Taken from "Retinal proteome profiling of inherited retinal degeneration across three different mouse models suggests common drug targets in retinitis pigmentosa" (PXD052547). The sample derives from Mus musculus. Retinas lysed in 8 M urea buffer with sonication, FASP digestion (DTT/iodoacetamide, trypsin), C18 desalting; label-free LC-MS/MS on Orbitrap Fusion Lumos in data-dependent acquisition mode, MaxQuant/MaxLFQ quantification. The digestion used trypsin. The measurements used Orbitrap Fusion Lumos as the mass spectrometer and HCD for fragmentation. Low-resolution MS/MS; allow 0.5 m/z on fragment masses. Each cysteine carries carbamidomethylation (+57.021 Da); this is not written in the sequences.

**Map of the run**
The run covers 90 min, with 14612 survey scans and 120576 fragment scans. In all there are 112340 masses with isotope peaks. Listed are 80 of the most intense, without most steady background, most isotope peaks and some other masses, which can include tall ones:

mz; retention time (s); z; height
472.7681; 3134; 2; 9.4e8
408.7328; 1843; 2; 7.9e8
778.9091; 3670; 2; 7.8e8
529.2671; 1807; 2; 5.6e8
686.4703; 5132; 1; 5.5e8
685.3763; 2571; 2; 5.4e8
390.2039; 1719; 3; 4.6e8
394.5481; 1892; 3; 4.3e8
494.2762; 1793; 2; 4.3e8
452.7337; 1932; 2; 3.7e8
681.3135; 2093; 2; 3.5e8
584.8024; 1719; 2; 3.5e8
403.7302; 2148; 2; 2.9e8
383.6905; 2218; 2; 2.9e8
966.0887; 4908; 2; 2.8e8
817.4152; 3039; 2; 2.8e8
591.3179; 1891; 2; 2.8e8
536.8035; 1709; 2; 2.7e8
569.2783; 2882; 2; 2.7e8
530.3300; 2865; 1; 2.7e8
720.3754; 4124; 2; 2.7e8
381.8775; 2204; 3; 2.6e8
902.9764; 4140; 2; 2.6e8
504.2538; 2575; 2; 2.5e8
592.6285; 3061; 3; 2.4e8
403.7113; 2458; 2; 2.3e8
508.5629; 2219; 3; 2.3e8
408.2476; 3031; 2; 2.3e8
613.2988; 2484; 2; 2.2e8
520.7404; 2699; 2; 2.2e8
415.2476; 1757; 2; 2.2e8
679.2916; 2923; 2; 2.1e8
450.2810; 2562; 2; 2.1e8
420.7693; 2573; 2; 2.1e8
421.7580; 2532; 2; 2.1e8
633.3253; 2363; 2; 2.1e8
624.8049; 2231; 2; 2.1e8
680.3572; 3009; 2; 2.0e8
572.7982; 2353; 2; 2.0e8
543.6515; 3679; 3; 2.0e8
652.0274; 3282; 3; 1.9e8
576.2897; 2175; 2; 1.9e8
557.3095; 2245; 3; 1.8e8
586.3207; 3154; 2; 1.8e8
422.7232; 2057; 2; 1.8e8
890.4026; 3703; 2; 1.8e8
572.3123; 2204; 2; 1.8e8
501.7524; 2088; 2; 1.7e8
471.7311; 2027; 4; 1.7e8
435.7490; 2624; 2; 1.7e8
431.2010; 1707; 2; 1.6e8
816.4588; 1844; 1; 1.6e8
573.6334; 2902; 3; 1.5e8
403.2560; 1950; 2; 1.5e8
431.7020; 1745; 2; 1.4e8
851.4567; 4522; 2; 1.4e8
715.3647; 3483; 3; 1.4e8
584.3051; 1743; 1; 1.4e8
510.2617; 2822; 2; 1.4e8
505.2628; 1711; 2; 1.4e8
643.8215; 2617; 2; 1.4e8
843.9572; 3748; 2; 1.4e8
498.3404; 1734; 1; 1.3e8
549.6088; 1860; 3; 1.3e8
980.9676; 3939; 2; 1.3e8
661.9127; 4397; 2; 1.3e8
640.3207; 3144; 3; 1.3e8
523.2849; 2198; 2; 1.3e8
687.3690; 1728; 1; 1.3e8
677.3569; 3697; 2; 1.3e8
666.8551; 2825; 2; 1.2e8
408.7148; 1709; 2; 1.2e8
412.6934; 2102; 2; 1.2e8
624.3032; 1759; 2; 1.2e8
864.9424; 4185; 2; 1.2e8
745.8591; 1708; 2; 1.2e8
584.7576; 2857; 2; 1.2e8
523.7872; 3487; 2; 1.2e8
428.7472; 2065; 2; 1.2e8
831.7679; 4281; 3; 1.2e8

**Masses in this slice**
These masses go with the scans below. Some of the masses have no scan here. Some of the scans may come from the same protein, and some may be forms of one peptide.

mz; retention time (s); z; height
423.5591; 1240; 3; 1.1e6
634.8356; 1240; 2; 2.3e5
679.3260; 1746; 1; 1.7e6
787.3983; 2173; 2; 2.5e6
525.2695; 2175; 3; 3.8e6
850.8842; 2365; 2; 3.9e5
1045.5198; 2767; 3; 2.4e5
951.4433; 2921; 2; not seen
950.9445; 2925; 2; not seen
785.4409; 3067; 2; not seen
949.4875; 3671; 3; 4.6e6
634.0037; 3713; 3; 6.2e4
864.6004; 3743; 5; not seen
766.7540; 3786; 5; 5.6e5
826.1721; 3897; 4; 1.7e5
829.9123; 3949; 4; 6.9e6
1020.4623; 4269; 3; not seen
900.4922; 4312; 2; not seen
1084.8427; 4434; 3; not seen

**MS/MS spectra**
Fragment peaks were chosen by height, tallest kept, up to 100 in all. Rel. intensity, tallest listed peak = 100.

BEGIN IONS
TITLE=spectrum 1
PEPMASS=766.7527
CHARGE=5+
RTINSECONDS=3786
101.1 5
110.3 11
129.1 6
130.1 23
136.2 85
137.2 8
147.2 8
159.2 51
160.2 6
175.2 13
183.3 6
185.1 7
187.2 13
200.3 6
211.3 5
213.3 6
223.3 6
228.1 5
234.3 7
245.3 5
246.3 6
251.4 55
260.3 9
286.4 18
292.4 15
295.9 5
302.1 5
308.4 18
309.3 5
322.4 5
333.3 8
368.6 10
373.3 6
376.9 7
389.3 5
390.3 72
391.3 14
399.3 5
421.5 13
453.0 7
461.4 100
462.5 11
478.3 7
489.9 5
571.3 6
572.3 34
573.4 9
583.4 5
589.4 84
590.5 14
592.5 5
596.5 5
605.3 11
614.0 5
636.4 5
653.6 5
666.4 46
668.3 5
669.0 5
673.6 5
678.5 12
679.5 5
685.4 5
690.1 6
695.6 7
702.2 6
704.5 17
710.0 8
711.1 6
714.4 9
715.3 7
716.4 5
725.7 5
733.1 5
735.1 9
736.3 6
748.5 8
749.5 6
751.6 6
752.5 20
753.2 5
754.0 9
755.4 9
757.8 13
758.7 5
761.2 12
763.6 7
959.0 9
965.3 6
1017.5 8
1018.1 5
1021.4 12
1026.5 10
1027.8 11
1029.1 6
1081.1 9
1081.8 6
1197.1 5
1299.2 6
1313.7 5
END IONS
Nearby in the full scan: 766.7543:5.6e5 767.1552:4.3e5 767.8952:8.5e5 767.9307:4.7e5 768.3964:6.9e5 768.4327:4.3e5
Top candidate: LHGLGPEDEGIYHCAPSAWVQHADYSWYQAGSAR at M+1
Posterior probability: 85%
Lower-ranked matches: something else (15%)
Fragment matches: imm(H) 110.3, imm(Y) 136.2, imm(W) 159.2, y1 175.2, b4(2+) 211.3, a2 223.3, y2 246.3, b2 251.4, b3 308.4, y3 333.3, y7(2+) 376.9, y4 390.3, y4 M+1 391.3, y5 461.4, y5 M+1 462.5, b5 478.3, y6-NH3 572.3, y6-NH3 M+1 573.4, y6 589.4, y6 M+1 590.5, y17(3+) 666.4, b7 704.5, b13(2+) 710.0, y7 752.5, b27(3+) 1026.5, b28(3+) 1081.1

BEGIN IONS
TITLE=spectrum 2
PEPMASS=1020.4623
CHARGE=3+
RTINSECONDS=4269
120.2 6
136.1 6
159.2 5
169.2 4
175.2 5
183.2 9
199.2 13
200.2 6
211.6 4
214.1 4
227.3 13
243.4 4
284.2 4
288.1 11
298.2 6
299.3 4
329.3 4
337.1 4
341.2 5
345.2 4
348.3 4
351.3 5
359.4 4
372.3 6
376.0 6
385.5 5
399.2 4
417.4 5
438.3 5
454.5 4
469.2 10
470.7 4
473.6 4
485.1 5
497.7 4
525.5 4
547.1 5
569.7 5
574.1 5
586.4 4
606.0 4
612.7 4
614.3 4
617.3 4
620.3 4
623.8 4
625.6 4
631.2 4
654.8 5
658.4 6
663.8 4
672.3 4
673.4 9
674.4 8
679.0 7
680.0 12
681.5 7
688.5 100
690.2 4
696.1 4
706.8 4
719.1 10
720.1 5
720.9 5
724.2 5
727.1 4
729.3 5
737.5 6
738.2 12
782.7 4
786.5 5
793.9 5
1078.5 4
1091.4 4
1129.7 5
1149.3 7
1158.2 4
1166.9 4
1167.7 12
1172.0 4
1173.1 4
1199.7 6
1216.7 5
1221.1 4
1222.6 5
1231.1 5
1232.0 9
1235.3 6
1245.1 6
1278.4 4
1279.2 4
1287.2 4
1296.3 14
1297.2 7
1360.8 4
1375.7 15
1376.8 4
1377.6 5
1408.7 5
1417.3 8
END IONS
Top candidate: LLNQEEGEYYNVPIPEGDEEGNMELR with a sodium ion in place of a proton (+21.982 Da) (unlocalised)
Posterior probability: 90%
Lower-ranked matches: n/a
Fragment matches: imm(Y) 136.1, a2 199.2, b2 227.3, y2 288.1, b3 341.2, y3-H2O 399.2, b4 469.2, y12(2+) or b11(2+) 688.5, y6 719.1, y6 M+1 720.1, b12(2+) or b19(3+) 738.2, y10 1149.3, y20(2+) 1166.9, y21(2+) 1232.0, y11 1278.4, y22(2+) 1296.3, y12 or b11 1375.7

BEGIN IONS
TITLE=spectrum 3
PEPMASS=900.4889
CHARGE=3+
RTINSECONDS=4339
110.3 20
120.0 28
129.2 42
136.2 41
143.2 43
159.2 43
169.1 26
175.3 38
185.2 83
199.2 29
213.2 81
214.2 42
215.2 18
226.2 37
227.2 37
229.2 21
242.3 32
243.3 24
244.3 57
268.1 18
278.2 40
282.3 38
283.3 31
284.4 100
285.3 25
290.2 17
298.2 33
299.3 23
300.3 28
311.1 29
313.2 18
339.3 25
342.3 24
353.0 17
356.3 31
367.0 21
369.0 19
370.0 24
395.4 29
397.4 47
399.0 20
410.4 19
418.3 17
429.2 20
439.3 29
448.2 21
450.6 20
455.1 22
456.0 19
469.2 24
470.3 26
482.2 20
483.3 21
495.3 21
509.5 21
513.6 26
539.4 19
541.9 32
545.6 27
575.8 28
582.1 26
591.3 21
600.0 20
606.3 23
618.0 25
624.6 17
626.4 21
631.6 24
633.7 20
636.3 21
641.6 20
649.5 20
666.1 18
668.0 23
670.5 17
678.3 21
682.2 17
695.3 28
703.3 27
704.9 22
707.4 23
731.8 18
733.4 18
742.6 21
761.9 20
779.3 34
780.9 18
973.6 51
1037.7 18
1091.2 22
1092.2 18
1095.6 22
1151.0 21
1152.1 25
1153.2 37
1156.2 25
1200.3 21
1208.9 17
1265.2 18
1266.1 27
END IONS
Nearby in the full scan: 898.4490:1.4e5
Top candidate: VLALLDKPPFLTQLHSCFQTVDR at M+1
Posterior probability: 80%
Lower-ranked matches: something else (20%)
Fragment matches: imm(H) 110.3, imm(F) 120.0, y1 175.3, a2 185.2, b2 213.2, b3 284.4, y2 290.2, b4 397.4, y16(2+) 973.6, y17(2+) 1037.7

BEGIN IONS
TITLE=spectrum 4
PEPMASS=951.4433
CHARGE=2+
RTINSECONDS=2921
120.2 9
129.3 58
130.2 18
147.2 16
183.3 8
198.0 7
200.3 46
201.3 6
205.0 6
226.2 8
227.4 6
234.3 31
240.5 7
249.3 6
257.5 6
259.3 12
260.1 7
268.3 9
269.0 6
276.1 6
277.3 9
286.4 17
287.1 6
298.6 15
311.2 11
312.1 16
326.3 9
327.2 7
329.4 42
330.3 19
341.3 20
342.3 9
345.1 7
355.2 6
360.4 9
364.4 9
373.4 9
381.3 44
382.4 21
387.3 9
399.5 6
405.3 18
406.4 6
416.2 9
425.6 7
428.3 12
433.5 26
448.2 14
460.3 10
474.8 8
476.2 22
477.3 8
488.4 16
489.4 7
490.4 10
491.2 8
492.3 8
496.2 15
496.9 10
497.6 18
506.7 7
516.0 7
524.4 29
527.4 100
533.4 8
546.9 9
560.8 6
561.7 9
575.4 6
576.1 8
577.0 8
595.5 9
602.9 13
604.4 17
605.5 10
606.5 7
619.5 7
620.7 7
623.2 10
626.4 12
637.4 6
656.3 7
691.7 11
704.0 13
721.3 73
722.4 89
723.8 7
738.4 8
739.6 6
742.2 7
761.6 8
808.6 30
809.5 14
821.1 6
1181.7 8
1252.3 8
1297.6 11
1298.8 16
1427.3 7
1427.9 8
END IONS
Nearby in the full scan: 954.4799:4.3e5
Top candidate: AKEFGASECISPQDFSK at M+1
Posterior probability: 90%
Lower-ranked matches: n/a
Fragment matches: imm(F) 120.2, y1-H2O 129.3, y1 147.2, b2-NH3 183.3, b2 200.3, y2 234.3, b3-H2O 311.2, b3-NH3 312.1, b3 329.4, y3 381.3, a4 448.2, b4 476.2, b4 M+1 477.3, y4 496.2, b5 533.4, b6 604.4, y6 721.3, y7 808.6, y7 M+1 809.5, y11 1297.6

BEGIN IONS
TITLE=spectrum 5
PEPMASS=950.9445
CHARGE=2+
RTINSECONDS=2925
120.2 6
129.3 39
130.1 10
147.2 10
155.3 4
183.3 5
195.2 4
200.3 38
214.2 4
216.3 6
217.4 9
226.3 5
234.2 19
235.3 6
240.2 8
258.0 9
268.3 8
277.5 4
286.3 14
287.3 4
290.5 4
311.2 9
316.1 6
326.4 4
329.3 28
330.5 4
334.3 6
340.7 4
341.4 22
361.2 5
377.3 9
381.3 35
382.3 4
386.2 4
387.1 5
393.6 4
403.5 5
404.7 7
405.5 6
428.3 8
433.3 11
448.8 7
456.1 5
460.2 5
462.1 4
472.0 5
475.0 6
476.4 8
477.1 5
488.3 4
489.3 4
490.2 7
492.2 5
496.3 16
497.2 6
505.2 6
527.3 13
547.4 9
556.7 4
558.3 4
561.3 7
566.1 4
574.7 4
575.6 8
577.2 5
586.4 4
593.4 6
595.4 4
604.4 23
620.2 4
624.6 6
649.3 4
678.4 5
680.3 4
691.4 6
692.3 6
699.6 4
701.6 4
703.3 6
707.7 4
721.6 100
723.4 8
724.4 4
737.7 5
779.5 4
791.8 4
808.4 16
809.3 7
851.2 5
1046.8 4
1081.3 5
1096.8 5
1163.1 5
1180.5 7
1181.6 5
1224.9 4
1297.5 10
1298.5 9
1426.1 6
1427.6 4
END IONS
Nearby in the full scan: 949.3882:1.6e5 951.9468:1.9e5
Top candidate: AKEFGASECISPQDFSK
Posterior probability: 99%
Lower-ranked matches: n/a
Fragment matches: imm(F) 120.2, y1-H2O 129.3, y1 147.2, b2-NH3 183.3, b2 200.3, y2-H2O 216.3, y2 234.2, b3-H2O 311.2, b3 329.3, y3 381.3, y3 M+1 382.3, b4 476.4, y4 496.3, y4 M+1 497.2, b10(2+) 547.4, b6-H2O 586.4, b6 604.4, b7 691.4, y6 721.6, y7 808.4, y7 M+1 809.3, b11 1180.5, b11 M+1 1181.6, y11 1297.5, y11 M+1 1298.5

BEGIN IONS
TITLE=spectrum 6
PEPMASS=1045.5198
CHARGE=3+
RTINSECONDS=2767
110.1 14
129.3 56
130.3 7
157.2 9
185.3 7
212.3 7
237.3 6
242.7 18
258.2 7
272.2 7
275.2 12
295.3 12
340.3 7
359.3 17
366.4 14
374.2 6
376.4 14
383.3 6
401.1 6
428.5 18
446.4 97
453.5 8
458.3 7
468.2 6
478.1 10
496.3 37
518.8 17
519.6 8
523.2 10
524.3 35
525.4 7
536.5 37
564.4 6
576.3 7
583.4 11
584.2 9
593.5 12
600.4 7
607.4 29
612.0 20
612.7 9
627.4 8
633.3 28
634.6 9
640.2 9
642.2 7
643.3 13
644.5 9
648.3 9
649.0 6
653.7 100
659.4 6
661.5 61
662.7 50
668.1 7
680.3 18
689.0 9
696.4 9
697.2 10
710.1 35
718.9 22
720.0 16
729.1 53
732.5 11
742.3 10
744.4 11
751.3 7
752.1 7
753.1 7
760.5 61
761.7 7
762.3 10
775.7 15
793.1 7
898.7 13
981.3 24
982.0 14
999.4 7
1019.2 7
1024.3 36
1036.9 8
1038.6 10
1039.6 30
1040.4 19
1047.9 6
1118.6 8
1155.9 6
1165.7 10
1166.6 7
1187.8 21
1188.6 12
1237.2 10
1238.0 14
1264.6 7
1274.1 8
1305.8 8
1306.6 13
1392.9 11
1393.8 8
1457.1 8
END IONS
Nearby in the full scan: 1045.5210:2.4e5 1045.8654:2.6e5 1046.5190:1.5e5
Top candidate: ALSDHHVYLEGTLLKPNM(+15.99)VTPGHACTQK at M+1
Posterior probability: 45%
Lower-ranked matches: ALSDHHVYLEGTLLKPN(+0.98)M(+15.99)VTPGHACTQK (30%); something else (25%)
Either deamidation, or the instrument picked a heavier isotope.
Fragment matches for the leading candidate: imm(H) 110.1, y1-H2O 129.3, a2 157.2, b2 185.3, y2-NH3 258.2, b3 272.2, y2 275.2, y3-NH3 or a4 359.3, y3 376.4, b5 524.3, b5 M+1 525.4, y4 536.5, b10(2+) 583.4, y5 607.4, b11(2+) 612.0, b6 661.5, y13(2+) 729.1, y6 744.4, b7 760.5, b7 M+1 761.7, b14(2+) 775.7, y14(2+) 793.1, y8 898.7, y9 999.4, prec-H2O(3+) 1039.6, b20(2+) 1118.6, b10 1165.7, b10 M+1 1166.6, y21(2+) 1187.8, y22(2+) 1237.2, y23(2+) or b12-H2O 1305.8

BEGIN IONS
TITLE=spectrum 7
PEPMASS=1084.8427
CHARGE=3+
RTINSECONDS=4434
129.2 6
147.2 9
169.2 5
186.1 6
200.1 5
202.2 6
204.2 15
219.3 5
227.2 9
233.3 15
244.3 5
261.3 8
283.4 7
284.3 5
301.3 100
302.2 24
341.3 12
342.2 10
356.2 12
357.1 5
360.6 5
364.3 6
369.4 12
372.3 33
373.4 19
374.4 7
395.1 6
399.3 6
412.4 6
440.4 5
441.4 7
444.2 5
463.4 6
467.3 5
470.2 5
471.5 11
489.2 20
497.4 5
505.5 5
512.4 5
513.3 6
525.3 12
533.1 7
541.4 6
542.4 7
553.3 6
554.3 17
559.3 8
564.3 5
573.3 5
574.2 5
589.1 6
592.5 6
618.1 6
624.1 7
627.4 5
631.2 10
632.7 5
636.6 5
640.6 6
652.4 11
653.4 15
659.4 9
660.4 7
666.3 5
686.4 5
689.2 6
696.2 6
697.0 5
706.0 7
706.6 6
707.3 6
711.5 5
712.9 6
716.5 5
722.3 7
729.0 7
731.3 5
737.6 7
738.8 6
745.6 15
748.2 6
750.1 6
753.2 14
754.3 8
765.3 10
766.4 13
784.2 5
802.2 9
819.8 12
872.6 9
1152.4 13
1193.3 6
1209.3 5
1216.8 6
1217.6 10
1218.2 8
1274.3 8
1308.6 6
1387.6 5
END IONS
Top candidate: NSSAQAFLGPENPEEPYLDGIN(+0.98)YNCVAPGK
Posterior probability: 80%
Lower-ranked matches: NSSAQAFLGPENPEEPYLDGINYNCVAPGK at M+1 (5%); NSSAQAFLGPENPEEPYLDGINYN(+0.98)CVAPGK (5%)
Fragment matches for the leading candidate: y1 147.2, b2 202.2, y2 204.2, a3 261.3, y3 301.3, y4 372.3, y5 471.5, b6-H2O 541.4, b6 559.3, y6 631.2, y7 745.6, b12 1216.8, y22(2+) 1217.6, y23(2+) 1274.3, y12 1308.6

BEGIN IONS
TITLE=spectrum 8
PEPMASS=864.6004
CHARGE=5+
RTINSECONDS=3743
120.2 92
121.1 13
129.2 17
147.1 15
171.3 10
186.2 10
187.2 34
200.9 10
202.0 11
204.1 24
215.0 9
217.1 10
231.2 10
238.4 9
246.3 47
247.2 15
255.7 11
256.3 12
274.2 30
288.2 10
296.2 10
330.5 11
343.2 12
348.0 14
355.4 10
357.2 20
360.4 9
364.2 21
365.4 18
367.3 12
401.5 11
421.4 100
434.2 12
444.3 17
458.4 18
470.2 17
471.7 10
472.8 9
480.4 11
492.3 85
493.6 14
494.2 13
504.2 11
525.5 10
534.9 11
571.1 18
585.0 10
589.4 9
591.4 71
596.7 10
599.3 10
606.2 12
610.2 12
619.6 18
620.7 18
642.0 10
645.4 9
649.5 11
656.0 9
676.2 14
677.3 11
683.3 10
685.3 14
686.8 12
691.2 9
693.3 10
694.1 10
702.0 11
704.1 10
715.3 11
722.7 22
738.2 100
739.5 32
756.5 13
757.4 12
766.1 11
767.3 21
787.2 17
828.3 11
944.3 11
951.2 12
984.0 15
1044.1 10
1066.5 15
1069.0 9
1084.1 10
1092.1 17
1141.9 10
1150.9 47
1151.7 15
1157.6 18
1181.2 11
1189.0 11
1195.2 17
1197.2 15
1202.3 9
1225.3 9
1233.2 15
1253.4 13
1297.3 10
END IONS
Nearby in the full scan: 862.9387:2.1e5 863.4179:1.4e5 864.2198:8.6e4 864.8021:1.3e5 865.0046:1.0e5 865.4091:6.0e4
Top candidate: CLSTPCHTSGHICYFVSKPGSSEPSAVFTGDTLFVAGCGK
Posterior probability: 90%
Lower-ranked matches: n/a
Fragment matches: imm(F) 120.2, y1 147.1, y2-H2O 186.2, y2-NH3 187.2, y2 204.1, a2 246.3, b2 274.2, b3-H2O 343.2, y3 364.2, y4 421.4, b4-H2O 444.3, y5 492.3, y6 591.4, y7 738.2, b13(2+) 756.5, y21(2+) 1044.1, b23(2+) 1297.3

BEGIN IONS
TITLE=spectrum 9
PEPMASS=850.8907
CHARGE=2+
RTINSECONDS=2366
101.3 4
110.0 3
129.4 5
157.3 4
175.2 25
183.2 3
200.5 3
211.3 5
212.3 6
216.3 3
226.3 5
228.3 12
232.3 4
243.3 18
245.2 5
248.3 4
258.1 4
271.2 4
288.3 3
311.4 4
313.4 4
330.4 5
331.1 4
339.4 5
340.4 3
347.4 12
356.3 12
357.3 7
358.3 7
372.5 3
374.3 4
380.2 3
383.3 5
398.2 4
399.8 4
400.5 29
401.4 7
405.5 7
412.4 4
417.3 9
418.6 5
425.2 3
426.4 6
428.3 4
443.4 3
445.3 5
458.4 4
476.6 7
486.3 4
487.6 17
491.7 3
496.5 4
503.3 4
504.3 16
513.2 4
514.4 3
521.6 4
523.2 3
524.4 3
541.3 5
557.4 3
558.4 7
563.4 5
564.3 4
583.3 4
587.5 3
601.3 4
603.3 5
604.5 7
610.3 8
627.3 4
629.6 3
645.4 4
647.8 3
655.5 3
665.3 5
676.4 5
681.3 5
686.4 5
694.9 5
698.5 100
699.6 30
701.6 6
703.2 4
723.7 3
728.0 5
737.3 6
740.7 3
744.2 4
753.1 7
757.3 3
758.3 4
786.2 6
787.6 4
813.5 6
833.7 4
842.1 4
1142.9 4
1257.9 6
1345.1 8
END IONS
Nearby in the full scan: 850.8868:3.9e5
Top candidate: LNQSDSIEDPNSPAGR at M+1
Posterior probability: 65%
Lower-ranked matches: something else (35%)
Fragment matches: y1 175.2, b2-NH3 211.3, b2 228.3, y2 232.3, b3 356.3, y4-NH3 383.3, y4 400.5, y4 M+1 401.4, b4-NH3 426.4, b4 443.4, b5-NH3 541.3, b5 558.4, b6 645.4, y7 698.5, y7 M+1 699.6, y8 813.5

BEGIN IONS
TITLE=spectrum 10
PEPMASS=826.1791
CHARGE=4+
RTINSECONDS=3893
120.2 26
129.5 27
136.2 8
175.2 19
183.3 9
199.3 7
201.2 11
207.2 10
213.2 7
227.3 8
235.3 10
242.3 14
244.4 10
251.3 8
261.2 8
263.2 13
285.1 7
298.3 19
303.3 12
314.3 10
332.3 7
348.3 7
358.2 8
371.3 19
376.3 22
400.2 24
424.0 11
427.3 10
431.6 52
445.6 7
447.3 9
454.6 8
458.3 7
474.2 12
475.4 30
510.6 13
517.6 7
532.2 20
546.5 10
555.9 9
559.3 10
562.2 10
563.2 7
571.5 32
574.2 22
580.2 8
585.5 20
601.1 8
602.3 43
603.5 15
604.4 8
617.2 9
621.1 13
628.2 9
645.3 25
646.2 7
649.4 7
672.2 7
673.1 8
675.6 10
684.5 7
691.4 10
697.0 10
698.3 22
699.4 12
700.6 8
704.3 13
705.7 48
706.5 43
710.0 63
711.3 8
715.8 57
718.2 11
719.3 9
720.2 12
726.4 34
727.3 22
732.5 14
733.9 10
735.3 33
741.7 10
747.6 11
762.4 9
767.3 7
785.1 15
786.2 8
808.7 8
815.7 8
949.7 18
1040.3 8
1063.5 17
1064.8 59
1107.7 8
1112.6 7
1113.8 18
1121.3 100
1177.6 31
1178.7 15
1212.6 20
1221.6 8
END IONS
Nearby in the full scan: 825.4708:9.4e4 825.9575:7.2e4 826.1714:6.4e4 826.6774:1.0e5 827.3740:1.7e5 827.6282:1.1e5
Top candidate: KIEPELEGSSAVTSHDSSTNGLISFIK(+43.01)QQR
Posterior probability: 35%
Lower-ranked matches: something else (65%)
Fragment matches: imm(F) 120.2, y1 175.2, b2 242.3, y2 303.3, b3 371.3, y7(2+) 475.4, y8(2+) 532.2, b11(2+) 571.5, y4-NH3 585.5, y4 602.3, y4 M+1 603.5, b12(2+) 621.1, b21(3+) 710.0, y5 715.8, y7 949.7

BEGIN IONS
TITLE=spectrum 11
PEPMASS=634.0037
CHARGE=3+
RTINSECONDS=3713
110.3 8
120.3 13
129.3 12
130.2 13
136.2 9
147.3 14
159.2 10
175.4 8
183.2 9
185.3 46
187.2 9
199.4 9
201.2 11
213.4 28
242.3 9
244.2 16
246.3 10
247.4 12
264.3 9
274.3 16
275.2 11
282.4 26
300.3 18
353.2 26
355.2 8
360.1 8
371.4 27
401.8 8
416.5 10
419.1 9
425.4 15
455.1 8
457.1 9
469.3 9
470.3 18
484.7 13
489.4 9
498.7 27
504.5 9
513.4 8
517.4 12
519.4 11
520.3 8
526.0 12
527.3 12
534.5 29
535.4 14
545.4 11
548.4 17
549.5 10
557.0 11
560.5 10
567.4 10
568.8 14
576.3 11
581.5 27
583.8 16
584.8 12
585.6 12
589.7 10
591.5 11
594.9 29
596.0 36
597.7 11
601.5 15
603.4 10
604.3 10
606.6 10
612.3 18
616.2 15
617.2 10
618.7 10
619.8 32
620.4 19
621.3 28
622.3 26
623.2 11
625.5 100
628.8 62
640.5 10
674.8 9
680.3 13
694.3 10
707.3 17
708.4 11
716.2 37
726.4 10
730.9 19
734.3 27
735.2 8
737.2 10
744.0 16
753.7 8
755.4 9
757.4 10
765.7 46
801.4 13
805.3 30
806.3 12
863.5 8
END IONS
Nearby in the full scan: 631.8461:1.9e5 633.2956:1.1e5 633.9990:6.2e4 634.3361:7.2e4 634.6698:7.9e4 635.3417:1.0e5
Top candidate: DPSAVAK(+43.01)HFVALSTNTAK
Posterior probability: 85%
Lower-ranked matches: something else (15%)
Fragment matches: imm(F) 120.3, y1 147.3, a2 185.3, b3 300.3, b4 371.4, b5 470.3, y5 or y15(3+) 534.5, b10(2+) 548.4, y11(2+) 594.9, y17(3+) 596.0, y6 621.3, b12(2+) 640.5, y13(2+) 716.2, y14(2+) 765.7

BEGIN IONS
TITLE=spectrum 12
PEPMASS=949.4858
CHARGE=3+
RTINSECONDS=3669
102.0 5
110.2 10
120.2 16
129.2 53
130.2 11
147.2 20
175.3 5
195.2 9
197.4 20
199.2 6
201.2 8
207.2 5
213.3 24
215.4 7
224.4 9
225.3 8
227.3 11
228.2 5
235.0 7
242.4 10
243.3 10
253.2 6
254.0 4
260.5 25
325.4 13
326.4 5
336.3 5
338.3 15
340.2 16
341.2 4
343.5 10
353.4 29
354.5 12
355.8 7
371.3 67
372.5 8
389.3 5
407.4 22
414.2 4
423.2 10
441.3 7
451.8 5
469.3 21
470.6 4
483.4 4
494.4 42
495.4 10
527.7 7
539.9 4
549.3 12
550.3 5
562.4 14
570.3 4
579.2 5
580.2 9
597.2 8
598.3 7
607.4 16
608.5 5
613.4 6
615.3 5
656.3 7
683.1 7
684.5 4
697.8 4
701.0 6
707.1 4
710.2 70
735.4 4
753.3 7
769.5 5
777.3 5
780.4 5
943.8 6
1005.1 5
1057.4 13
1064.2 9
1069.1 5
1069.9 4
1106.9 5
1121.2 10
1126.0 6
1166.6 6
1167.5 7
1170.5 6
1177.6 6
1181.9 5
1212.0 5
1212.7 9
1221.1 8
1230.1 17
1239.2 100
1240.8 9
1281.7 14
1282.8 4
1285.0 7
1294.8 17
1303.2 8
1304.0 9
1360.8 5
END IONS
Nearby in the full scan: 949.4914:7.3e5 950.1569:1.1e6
Top candidate: KIEPELEGSSAVTSHDSSTNGLISFIK
Posterior probability: 99%
Lower-ranked matches: n/a
Fragment matches: imm(H) 110.2, imm(F) 120.2, y1-H2O 129.2, y1 147.2, b2 or y2-H2O 242.4, b6(2+) 355.8, b3 371.3, b3 M+1 372.5, y3 407.4, y4 494.4, y4 M+1 495.4, y5 607.4, y5 M+1 608.5, y13(2+) 710.2, b21(2+) 1064.2, y21(2+) 1069.1, a12 1212.7, b12 1240.8, y12 1281.7, y12 M+1 1282.8, y25(2+) 1303.2

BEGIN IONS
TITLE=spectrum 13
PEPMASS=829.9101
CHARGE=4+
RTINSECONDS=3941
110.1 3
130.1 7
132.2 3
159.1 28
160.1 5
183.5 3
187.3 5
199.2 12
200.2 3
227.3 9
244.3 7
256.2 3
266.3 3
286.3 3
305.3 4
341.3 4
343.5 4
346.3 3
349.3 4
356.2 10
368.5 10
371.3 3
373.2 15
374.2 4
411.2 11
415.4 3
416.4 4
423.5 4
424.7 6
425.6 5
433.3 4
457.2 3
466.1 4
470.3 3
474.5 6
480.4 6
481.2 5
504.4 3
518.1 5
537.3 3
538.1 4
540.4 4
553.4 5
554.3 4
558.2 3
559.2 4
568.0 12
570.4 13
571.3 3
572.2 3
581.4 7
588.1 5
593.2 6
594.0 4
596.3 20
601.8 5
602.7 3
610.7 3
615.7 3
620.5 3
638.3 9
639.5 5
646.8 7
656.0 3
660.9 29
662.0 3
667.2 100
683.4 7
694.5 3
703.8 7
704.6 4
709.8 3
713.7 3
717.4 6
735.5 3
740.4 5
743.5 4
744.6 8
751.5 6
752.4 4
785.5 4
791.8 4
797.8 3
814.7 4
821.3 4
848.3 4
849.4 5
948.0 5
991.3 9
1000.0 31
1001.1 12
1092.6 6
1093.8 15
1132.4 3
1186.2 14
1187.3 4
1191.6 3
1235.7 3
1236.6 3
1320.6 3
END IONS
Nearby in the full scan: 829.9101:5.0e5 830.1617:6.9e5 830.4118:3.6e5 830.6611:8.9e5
Top candidate: VDHQTGPIVWGEPGTN(+0.98)GQHAFYQLIHQGTK
Posterior probability: 40%
Lower-ranked matches: VDHQTGPIVWGEPGTNGQHAFYQ(+0.98)LIHQGTK (30%); VDHQTGPIVWGEPGTNGQ(+0.98)HAFYQLIHQGTK (5%); VDHQ(+0.98)TGPIVWGEPGTNGQHAFYQLIHQGTK (5%); something else (20%)
The doubt is over which residue is modified.
Fragment matches for the leading candidate: imm(H) 110.1, imm(W) 159.1, y3 305.3, b7(2+) 368.5, y4 433.3, b4 480.4, y5 570.4, y5 M+1 571.3, b5 581.4, b11(2+) 596.3, b6 638.3, y18(3+) 667.2, y6 683.4, b7-H2O 717.4, b7 735.5, y18(2+) 1000.0, y20(2+) 1092.6

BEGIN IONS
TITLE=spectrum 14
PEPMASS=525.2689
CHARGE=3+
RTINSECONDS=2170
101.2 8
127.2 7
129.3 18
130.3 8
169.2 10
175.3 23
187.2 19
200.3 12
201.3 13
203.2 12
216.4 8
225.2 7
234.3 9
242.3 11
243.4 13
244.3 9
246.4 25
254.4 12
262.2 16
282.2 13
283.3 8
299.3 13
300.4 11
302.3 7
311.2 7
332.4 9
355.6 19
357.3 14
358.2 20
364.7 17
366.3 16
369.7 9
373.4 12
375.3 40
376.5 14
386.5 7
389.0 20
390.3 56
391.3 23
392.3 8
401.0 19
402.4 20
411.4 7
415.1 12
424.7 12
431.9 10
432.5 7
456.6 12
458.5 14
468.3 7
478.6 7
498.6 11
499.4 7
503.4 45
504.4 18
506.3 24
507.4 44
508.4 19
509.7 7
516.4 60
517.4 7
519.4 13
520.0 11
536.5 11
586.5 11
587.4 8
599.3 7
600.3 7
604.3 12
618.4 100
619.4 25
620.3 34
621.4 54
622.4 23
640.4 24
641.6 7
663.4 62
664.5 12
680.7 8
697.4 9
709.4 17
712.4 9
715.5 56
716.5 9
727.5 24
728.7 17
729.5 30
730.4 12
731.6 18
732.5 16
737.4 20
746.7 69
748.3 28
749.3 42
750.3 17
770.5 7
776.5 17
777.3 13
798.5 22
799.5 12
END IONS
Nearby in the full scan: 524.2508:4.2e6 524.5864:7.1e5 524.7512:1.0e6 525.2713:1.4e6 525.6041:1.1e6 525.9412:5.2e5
Top candidate: AKEEQELQDIQSR
Posterior probability: 90%
Lower-ranked matches: n/a
Fragment matches: y1 175.3, b2 200.3, y2 262.2, b3-H2O 311.2, b6(2+) 358.2, y3 390.3, b7(2+) 415.1, y4 503.4, y4 M+1 504.4, b9(2+) 536.5, y5 618.4, y5 M+1 619.4, b6 715.5, b6 M+1 716.5, y6 746.7

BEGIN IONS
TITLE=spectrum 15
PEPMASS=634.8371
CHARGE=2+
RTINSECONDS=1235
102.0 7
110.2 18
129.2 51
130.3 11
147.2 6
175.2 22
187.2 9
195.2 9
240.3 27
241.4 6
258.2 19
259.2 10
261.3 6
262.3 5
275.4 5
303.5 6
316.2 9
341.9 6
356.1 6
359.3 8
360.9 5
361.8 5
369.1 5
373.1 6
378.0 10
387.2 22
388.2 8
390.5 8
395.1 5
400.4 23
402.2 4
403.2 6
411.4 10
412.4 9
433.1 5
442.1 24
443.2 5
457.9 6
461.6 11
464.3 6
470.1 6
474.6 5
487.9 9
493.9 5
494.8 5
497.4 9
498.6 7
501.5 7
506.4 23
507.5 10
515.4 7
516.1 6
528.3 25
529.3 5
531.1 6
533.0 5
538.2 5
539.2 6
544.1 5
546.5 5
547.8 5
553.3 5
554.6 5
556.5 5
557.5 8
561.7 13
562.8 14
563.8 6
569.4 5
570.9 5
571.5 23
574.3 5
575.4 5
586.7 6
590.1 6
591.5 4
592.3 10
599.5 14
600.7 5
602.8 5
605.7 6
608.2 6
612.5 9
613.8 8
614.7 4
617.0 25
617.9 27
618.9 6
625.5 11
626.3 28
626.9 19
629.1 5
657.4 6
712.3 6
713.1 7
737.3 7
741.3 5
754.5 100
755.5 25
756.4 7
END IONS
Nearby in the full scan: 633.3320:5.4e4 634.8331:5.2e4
Top candidate: AGEEKPEKPQR
Posterior probability: 99%
Lower-ranked matches: n/a
Fragment matches: b2 129.2, y1 175.2, b3 258.2, a4 359.3, y6(2+) 378.0, b4 387.2, b4 M+1 388.2, y3 400.4, b5-H2O or y8-H2O(2+) 497.4, y8(2+) 506.4, b5 515.4, y4 528.3, y4 M+1 529.3, y10(2+) 599.5, b6 612.5, y5 657.4, y6 754.5, y6 M+1 755.5

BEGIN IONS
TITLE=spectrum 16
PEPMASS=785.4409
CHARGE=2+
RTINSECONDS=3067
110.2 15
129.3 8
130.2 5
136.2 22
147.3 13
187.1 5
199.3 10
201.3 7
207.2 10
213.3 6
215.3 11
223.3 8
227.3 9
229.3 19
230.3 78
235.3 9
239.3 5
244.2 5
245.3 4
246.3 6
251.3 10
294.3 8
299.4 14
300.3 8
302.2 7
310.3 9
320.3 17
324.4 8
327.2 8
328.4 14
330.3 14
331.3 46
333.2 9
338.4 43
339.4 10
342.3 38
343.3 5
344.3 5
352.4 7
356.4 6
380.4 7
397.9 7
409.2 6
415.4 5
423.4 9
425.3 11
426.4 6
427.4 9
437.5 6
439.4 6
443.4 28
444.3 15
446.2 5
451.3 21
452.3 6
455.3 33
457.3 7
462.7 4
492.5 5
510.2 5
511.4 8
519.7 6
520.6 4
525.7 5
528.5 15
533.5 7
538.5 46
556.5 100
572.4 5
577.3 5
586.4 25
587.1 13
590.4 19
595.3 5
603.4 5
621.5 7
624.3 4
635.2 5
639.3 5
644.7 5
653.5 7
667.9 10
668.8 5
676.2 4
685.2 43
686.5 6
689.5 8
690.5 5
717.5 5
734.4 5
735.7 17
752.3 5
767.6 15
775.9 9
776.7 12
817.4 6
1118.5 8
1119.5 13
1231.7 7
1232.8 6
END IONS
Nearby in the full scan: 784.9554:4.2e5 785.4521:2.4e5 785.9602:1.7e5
Top candidate: VTHLSTLQ(+0.98)VGSLSVK
Posterior probability: 60%
Lower-ranked matches: VTHLSTLQVGSLSVK at M+1 (30%)
Either deamidation, or the instrument picked a heavier isotope.
Fragment matches for the leading candidate: imm(H) 110.2, y1 147.3, b2 201.3, y2-NH3 229.3, y2 246.3, a3 310.3, b3-H2O 320.3, y3 333.2, b3 338.4, a4 423.4, y4 446.2, b4 451.3, b4 M+1 452.3, y5 533.5, b5 538.5, y6-H2O 572.4, y6 590.4, b6-H2O 621.5, y13(2+) 685.2, y7 689.5, y7 M+1 690.5, prec-H2O(2+) 776.7

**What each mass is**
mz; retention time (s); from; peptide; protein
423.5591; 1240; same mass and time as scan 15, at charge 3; AGEEKPEKPQR; Pcnp
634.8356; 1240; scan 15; AGEEKPEKPQR; Pcnp
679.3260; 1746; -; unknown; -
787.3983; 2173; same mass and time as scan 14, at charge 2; AKEEQELQDIQSR; Gpm6b
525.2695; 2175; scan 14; AKEEQELQDIQSR; Gpm6b
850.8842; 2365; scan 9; LNQSDSIEDPNSPAGR at M+1 (uncertain); Hook3, if the peptide is right
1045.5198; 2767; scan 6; ALSDHHVYLEGTLLKPNM(+15.99)VTPGHACTQK at M+1 (only a guess); Aldoa, if the peptide is right
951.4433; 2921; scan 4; AKEFGASECISPQDFSK at M+1; Adh5
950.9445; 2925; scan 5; AKEFGASECISPQDFSK; Adh5
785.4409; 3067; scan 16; VTHLSTLQ(+0.98)VGSLSVK (uncertain); Hagh
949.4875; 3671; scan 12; KIEPELEGSSAVTSHDSSTNGLISFIK; Gpi
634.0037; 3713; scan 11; DPSAVAK(+43.01)HFVALSTNTAK; Gpi
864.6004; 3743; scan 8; CLSTPCHTSGHICYFVSKPGSSEPSAVFTGDTLFVAGCGK; Hagh
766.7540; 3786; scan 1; LHGLGPEDEGIYHCAPSAWVQHADYSWYQAGSAR at M+1; Igsf8
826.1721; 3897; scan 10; KIEPELEGSSAVTSHDSSTNGLISFIK(+43.01)QQR (only a guess); Gpi, if the peptide is right
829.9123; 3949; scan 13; VDHQTGPIVWGEPGTN(+0.98)GQHAFYQLIHQGTK (only a guess); Gpi, if the peptide is right
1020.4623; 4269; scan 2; LLNQEEGEYYNVPIPEGDEEGNMELR with a sodium ion in place of a proton (+21.982 Da); the site is not settled; a variant or close relative of Prkca
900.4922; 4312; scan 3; VLALLDKPPFLTQLHSCFQTVDR at M+1 (uncertain); Prkca, if the peptide is right
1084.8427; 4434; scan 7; NSSAQAFLGPENPEEPYLDGIN(+0.98)YNCVAPGK (modification uncertain); Smc1a

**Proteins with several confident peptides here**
- Scans 8 and 16: 2 peptides of Hydroxyacylglutathione hydrolase, mitochondrial (Hagh, Q99KB8). These scans cover residues 138-192 of its 309 residues.
- Scans 11 and 12: 2 peptides of Glucose-6-phosphate isomerase (Gpi, P06745). These scans cover residues 235-252 and 524-550 of its 558 residues. Scans 10 and 13 may belong here too.